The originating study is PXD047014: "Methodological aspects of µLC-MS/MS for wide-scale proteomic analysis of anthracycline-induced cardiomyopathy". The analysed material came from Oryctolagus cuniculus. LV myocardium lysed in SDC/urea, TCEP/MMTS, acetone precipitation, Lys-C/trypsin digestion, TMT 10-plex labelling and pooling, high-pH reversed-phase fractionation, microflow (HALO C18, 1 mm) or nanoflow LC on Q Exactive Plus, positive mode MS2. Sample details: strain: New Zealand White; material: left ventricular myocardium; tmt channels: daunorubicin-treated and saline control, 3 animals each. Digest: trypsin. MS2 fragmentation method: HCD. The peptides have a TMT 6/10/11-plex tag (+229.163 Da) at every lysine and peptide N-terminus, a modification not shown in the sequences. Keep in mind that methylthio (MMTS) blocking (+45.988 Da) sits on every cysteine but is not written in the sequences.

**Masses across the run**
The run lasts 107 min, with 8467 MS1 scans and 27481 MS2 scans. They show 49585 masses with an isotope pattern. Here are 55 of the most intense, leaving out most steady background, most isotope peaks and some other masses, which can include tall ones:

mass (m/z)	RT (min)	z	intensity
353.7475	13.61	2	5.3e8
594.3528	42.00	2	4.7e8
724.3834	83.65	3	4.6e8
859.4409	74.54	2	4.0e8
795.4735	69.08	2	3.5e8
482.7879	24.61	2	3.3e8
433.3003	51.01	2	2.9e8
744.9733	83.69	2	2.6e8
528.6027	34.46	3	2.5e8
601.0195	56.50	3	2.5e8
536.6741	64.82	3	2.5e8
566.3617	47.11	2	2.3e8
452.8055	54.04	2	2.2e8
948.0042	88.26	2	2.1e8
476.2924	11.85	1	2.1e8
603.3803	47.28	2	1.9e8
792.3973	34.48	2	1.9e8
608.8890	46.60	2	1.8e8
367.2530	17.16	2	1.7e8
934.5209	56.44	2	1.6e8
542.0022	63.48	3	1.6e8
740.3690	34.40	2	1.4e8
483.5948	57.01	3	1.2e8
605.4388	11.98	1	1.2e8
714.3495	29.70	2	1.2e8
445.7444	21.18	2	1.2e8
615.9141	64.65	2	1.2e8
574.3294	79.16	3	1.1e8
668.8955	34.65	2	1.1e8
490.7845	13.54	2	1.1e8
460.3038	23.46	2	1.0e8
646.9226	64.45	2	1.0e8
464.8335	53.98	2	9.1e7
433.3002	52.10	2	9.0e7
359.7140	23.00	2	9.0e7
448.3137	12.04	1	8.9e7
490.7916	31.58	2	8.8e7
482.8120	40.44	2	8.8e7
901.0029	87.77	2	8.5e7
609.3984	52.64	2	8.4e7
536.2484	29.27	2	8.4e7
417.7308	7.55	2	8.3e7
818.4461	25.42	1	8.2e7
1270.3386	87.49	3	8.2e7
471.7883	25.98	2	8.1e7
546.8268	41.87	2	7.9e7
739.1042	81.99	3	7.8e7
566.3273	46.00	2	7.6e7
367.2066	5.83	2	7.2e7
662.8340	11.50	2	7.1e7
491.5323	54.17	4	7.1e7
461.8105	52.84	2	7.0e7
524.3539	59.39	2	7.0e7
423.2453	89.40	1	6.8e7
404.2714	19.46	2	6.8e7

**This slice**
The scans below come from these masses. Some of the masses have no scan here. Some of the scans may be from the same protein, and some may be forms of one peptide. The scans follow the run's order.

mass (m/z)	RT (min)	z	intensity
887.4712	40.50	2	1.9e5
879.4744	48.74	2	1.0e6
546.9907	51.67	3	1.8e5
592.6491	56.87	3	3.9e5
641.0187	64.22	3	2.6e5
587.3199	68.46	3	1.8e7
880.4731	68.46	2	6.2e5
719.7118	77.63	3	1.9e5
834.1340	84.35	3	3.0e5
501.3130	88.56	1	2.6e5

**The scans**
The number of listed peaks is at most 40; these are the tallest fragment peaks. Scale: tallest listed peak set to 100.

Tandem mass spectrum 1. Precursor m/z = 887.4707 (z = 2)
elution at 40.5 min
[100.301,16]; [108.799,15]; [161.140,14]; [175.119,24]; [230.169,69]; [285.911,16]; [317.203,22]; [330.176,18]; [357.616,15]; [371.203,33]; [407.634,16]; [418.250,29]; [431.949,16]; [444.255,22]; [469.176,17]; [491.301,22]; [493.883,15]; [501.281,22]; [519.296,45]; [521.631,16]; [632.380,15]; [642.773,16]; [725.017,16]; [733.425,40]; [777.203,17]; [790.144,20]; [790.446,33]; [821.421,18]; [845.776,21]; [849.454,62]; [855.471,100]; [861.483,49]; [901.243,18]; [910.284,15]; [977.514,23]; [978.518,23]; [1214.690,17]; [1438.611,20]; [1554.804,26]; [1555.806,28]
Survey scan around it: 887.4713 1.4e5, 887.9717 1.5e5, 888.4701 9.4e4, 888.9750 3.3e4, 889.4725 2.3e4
Call: STTLTGAPPAGM[Oxidation]APTR
Assignment confidence: firm, 99%
Source protein: Microtubule-associated protein (MAP4, A0A5F9CXY5)
Annotated peaks: y1 at 175.119 | whole tag at 230.169 | b1 at 317.203 | b2 at 418.250 | y4 at 444.255 | a3 at 491.301 | b3-H2O at 501.281 | b3 at 519.296 | b4 at 632.380 | b5 at 733.425 | b6 at 790.446 | y9-CH4SO at 849.454 | precursor-CH4SO++ at 855.471 | b7 at 861.483 | y11-CH4SO at 977.514 | y11-CH4SO isotope at 978.518

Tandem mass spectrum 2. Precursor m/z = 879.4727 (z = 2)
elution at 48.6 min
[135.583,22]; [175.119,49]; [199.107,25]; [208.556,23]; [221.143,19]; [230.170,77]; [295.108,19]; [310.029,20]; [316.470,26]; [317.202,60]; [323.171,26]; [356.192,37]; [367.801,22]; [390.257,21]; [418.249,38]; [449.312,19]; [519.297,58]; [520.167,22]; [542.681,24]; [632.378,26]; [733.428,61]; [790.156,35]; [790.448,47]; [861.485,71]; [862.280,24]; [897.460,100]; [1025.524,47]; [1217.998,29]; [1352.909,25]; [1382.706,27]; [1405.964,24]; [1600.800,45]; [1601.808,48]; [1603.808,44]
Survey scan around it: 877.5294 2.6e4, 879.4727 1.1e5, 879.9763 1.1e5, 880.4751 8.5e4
Relative to scan 1, this peptide measures about 16.00 Da lighter. Shared peaks include scan 1's b1, b2, b3, b4, b5, b6, b7 and y1.
Call: STTLTGAPPAGMAPTR
Assignment confidence: firm, 99%
Source protein: Microtubule-associated protein (MAP4, A0A5F9CXY5)
Annotated peaks: y1 at 175.119 | internal PT at 199.107 | whole tag at 230.170 | b1 at 317.202 | internal GAPP at 323.171 | y3-NH3 at 356.192 | a2 at 390.257 | b2 at 418.249 | b3 at 519.297 | b4 at 632.378 | b5 at 733.428 | b6 at 790.448 | b7 at 861.485 | y9 at 897.460 | y11 at 1025.524

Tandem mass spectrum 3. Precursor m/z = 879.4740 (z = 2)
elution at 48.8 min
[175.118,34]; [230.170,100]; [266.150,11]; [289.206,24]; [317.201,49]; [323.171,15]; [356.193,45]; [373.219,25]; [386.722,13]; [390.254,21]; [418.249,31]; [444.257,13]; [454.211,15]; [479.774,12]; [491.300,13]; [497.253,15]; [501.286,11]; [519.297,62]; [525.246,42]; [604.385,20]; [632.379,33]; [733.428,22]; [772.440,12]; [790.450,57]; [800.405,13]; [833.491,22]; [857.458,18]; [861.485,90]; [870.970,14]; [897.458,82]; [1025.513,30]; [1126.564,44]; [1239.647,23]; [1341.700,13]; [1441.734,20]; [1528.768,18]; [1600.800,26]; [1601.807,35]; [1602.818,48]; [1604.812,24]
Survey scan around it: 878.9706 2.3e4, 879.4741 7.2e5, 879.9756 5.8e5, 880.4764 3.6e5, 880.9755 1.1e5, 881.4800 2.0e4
The same precursor as scan 2 and at about the same time. The peaks in common include that scan's b3, b4, b5, b6, b7, y1, y9 and y11.
Call: STTLTGAPPAGMAPTR
Assignment confidence: firm, 99%
Source protein: Microtubule-associated protein (MAP4, A0A5F9CXY5)
Annotated peaks: y1 at 175.118 | whole tag at 230.170 | internal APP at 266.150 | a1 at 289.206 | b1 at 317.201 | internal GAPP at 323.171 | y3-NH3 at 356.193 | y3 at 373.219 | a2 at 390.254 | b2 at 418.249 | y4 at 444.257 | internal PPAGM at 454.211 | a3 at 491.300 | b3-H2O at 501.286 | b3 at 519.297 | internal PPAGMA at 525.246 | a4 at 604.385 | b4 at 632.379 | b5 at 733.428 | b6-H2O at 772.440 | b6 at 790.450 | y8 at 800.405 | a7 at 833.491 | b7 at 861.485 | y9 at 897.458 | y11 at 1025.513 | y12 at 1126.564 | y13 at 1239.647 | y15 at 1441.734

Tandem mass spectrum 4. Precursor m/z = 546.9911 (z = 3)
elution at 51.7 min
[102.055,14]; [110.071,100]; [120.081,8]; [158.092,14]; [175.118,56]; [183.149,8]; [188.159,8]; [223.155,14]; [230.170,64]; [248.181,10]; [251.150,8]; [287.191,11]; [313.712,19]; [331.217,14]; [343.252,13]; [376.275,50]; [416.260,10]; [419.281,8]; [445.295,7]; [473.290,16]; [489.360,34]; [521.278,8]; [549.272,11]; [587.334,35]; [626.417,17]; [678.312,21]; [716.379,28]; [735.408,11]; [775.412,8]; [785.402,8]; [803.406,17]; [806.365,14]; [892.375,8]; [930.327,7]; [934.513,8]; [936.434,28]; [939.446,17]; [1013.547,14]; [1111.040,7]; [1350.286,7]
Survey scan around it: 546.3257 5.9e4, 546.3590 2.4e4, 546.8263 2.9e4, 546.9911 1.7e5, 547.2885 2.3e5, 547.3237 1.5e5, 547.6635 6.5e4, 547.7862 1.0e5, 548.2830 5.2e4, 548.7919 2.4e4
Call: GSVNESPLHLK
Assignment confidence: firm, 98%
Source protein: Microtubule-associated protein (MAP4, A0A5F9CXY5)
Annotated peaks: imm E at 102.055 | imm H at 110.071 | internal LH-CO at 223.155 | whole tag at 230.170 | internal LH at 251.150 | b1 at 287.191 | y3++ at 313.712 | y1 at 376.275 | a3 at 445.295 | b3 at 473.290 | y2 at 489.360 | b4 at 587.334 | y3 at 626.417 | b5 at 716.379 | a6 at 775.412 | b6-H2O at 785.402 | b6 at 803.406 | b8 at 1013.547

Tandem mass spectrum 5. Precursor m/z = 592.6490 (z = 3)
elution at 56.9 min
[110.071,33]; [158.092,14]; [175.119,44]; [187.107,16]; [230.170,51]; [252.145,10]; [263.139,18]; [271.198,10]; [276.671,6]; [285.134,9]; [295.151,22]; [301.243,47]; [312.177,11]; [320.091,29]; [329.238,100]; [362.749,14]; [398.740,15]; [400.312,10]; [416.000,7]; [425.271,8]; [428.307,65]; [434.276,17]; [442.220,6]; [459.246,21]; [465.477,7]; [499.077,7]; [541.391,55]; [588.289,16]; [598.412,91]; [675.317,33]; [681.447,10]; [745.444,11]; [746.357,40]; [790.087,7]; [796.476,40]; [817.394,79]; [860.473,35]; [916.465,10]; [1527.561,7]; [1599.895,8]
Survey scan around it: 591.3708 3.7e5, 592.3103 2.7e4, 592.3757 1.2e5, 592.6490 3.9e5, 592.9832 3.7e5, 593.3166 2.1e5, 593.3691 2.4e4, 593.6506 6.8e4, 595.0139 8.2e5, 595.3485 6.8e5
Call: VVIGM[Oxidation]DVAASEFHR
Assignment confidence: firm, 99%
Source protein: Beta-enolase (ENO3, P25704)
Annotated peaks: imm H at 110.071 | y1-NH3 at 158.092 | y1 at 175.119 | whole tag at 230.170 | internal FH at 285.134 | y2-NH3 at 295.151 | a1 at 301.243 | y2 at 312.177 | internal GM[Oxidation]D at 320.091 | b1 at 329.238 | a2 at 400.312 | b2 at 428.307 | y3-NH3 at 442.220 | y3 at 459.246 | b3 at 541.391 | y4 at 588.289 | b4 at 598.412 | y5 at 675.317 | b5-CH4SO at 681.447 | b5 at 745.444 | y6 at 746.357 | b6-CH4SO at 796.476 | y7 at 817.394 | b6 at 860.473 | y8 at 916.465

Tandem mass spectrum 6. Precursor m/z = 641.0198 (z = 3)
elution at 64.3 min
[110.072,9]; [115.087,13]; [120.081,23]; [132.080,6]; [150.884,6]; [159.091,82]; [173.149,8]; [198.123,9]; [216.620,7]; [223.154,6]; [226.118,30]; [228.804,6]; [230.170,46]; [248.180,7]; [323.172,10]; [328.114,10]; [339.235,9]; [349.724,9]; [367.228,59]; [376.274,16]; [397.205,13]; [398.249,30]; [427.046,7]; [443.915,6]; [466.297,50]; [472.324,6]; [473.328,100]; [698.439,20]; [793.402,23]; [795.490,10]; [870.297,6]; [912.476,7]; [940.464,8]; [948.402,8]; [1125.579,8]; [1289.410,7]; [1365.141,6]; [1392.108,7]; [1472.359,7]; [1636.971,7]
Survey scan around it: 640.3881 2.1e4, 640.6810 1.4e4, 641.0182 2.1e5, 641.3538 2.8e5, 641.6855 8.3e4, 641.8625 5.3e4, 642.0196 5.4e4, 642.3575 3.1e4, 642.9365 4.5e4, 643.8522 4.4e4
Call: HVPDDFWPPQPK
Assignment confidence: firm, 99%
Source protein: FLII actin remodeling protein (FLII, A0A5F9DEW2)
Annotated peaks: imm H at 110.072 | imm F at 120.081 | imm W at 159.091 | internal PQ-CO at 198.123 | internal PQ at 226.118 | whole tag at 230.170 | internal PPQ at 323.172 | internal PDD at 328.114 | a1 at 339.235 | y4++ at 349.724 | b1 at 367.228 | y1 at 376.274 | b5++ at 397.205 | y5++ at 398.249 | b2 at 466.297 | y2 at 473.328 | y4 at 698.439 | b5 at 793.402 | y5 at 795.490 | a6 at 912.476 | b6 at 940.464

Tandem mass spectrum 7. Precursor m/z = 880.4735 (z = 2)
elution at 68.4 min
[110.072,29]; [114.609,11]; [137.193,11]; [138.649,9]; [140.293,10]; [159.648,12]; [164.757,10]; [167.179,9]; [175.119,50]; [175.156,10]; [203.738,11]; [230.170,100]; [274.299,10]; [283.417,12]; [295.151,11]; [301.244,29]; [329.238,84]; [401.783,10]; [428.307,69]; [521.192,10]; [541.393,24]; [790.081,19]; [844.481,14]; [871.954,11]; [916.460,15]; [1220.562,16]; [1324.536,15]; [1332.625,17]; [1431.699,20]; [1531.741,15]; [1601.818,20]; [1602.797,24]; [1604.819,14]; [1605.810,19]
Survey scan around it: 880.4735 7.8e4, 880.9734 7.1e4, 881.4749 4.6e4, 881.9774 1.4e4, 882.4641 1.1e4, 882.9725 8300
Compared with scan 5, the neutral mass is about 15.99 Da lighter. The peaks in common include that scan's b1, b2, b3, y1 and y8. Moved by the same mass: scan 5's b6 to 844.481.
Call: VVIGMDVAASEFHR
Assignment confidence: good, 90%
Source protein: Beta-enolase (ENO3, P25704)
Annotated peaks: imm H at 110.072 | y1 at 175.119 | whole tag at 230.170 | y2-NH3 at 295.151 | a1 at 301.244 | b1 at 329.238 | b2 at 428.307 | b3 at 541.393 | b6 at 844.481 | precursor-NH3++ at 871.954 | y8 at 916.460 | y12 at 1332.625 | y13 at 1431.699

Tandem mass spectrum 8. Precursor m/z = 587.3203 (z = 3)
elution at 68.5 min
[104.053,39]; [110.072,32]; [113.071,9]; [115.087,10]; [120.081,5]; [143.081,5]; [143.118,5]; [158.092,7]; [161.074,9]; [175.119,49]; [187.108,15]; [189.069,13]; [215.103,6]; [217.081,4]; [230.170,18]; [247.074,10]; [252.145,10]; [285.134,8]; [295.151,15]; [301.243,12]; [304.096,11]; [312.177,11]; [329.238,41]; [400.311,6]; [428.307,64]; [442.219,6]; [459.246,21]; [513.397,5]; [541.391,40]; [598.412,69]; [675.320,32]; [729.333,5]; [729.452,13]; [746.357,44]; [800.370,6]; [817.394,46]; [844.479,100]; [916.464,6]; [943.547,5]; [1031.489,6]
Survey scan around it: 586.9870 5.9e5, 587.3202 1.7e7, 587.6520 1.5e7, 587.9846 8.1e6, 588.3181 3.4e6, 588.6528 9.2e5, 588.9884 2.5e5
Same neutral mass as scan 7, at another charge and at about the same time. Shared peaks include scan 7's b1, b2, b3, b6, y1 and y8.
Call: VVIGMDVAASEFHR
Assignment confidence: firm, 99%
Source protein: Beta-enolase (ENO3, P25704)
Annotated peaks: imm M at 104.053 | imm H at 110.072 | internal AA-CO at 115.087 | imm F at 120.081 | internal AA at 143.081 | y1-NH3 at 158.092 | internal GM-CO at 161.074 | y1 at 175.119 | internal DV-CO at 187.108 | internal GM at 189.069 | internal DV at 215.103 | internal SE at 217.081 | whole tag at 230.170 | internal MD at 247.074 | internal FH at 285.134 | y2-NH3 at 295.151 | a1 at 301.243 | internal GMD at 304.096 | y2 at 312.177 | b1 at 329.238 | a2 at 400.311 | b2 at 428.307 | y3-NH3 at 442.219 | y3 at 459.246 | a3 at 513.397 | b3 at 541.391 | b4 at 598.412 | y5 at 675.320 | y6-NH3 at 729.333 | b5 at 729.452 | y6 at 746.357 | y7-NH3 at 800.370 | y7 at 817.394 | b6 at 844.479 | y8 at 916.464 | b7 at 943.547 | y9 at 1031.489

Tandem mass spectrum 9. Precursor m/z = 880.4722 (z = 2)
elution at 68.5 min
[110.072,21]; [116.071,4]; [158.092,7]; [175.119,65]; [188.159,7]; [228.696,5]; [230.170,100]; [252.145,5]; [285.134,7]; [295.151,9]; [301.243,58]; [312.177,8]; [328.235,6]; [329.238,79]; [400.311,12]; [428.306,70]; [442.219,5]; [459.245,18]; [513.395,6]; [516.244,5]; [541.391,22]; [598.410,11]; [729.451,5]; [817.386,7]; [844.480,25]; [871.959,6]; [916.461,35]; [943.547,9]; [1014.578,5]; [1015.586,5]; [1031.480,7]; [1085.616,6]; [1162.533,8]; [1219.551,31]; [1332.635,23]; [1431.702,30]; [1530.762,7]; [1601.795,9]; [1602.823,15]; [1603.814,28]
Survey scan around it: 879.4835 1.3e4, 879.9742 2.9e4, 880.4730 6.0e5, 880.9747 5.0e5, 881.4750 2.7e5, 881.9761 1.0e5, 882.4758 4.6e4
The same precursor as scan 7 and at about the same time. Shared peaks include that scan's b1, b2, b3, b6, y1, y8, y12 and y13.
Call: VVIGMDVAASEFHR
Assignment confidence: firm, 99%
Source protein: Beta-enolase (ENO3, P25704)
Annotated peaks: imm H at 110.072 | y1-NH3 at 158.092 | y1 at 175.119 | whole tag at 230.170 | internal FH at 285.134 | y2-NH3 at 295.151 | a1 at 301.243 | y2 at 312.177 | b1 at 329.238 | a2 at 400.311 | b2 at 428.306 | y3-NH3 at 442.219 | y3 at 459.245 | a3 at 513.395 | y9++ at 516.244 | b3 at 541.391 | b4 at 598.410 | b5 at 729.451 | y7 at 817.386 | b6 at 844.480 | precursor-NH3++ at 871.959 | y8 at 916.461 | b7 at 943.547 | b8 at 1014.578 | b8 isotope at 1015.586 | y9 at 1031.480 | b9 at 1085.616 | y10 at 1162.533 | y11 at 1219.551 | y12 at 1332.635 | y13 at 1431.702

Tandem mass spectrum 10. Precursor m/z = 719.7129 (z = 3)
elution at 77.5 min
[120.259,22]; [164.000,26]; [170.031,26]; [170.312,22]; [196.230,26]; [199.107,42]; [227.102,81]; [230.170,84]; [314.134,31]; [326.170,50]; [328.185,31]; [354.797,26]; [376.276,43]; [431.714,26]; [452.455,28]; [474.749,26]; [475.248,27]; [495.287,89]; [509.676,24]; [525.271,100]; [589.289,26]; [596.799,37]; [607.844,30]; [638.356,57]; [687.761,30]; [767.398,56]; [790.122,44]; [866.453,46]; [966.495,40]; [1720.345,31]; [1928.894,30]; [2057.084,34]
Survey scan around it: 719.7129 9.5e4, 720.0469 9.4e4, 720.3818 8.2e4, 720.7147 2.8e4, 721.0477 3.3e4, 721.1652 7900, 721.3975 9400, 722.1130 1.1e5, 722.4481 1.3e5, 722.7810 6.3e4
Call: HQPTWSPEVVELCK
Assignment confidence: firm, 99%
Source protein: Adenosine deaminase (ADA, G1SYL1)
Annotated peaks: internal PT at 199.107 | internal PE at 227.102 | whole tag at 230.170 | internal SPE at 314.134 | internal PEV at 326.170 | internal EVV at 328.185 | y1 at 376.276 | b6-H2O++ at 474.749 | b6-H2O++ isotope at 475.248 | b2 at 495.287 | y2 at 525.271 | b8++ at 596.799 | y3 at 638.356 | y4 at 767.398 | b6 at 966.495

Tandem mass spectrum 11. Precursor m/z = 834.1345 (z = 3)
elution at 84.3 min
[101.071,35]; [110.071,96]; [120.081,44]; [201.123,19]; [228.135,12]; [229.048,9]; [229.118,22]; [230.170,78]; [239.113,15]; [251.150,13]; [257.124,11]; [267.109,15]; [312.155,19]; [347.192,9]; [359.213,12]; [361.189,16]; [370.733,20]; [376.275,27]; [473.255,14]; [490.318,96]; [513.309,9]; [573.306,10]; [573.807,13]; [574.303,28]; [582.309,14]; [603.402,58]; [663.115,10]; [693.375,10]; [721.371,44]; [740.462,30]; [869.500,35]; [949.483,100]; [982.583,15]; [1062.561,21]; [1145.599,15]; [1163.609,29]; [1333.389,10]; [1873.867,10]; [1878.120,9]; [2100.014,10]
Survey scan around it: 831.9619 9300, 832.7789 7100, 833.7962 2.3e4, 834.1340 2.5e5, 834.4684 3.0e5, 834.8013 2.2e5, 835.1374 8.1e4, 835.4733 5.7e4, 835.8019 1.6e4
Call: ENTFLDLTVQQIEHLNK
Assignment confidence: firm, 99%
Source protein: UTP--glucose-1-phosphate uridylyltransferase (UGP2, A0A5F9C4D8)
Annotated peaks: imm Q at 101.071 | imm H at 110.071 | imm F at 120.081 | internal TV at 201.123 | internal VQ at 228.135 | internal LD at 229.118 | whole tag at 230.170 | internal EH-CO at 239.113 | internal HL at 251.150 | internal QQ at 257.124 | internal EH at 267.109 | b1 at 359.213 | y4++ at 370.733 | y1 at 376.275 | b2 at 473.255 | y2 at 490.318 | b3 at 574.303 | y3 at 603.402 | a4 at 693.375 | b4 at 721.371 | y4 at 740.462 | y5 at 869.500 | b6 at 949.483 | y6 at 982.583 | b7 at 1062.561 | b8-H2O at 1145.599 | b8 at 1163.609

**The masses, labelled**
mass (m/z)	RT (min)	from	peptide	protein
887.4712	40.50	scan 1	STTLTGAPPAGM[Oxidation]APTR	MAP4
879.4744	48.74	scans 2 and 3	STTLTGAPPAGMAPTR	MAP4
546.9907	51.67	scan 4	GSVNESPLHLK	MAP4
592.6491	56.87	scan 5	VVIGM[Oxidation]DVAASEFHR	ENO3
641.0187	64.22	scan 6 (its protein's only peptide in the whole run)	HVPDDFWPPQPK	FLII (rests on one peptide)
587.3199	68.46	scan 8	VVIGMDVAASEFHR	ENO3
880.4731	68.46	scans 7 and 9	VVIGMDVAASEFHR	ENO3
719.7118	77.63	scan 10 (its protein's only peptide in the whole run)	HQPTWSPEVVELCK	ADA (rests on one peptide)
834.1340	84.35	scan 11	ENTFLDLTVQQIEHLNK	UGP2
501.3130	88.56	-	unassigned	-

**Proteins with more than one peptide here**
- Scans 1, 2, 3 and 4: 2 peptides of Microtubule-associated protein (MAP4, A0A5F9CXY5). These scans cover residues 1023-1033 and 2097-2112 of its 2376 residues.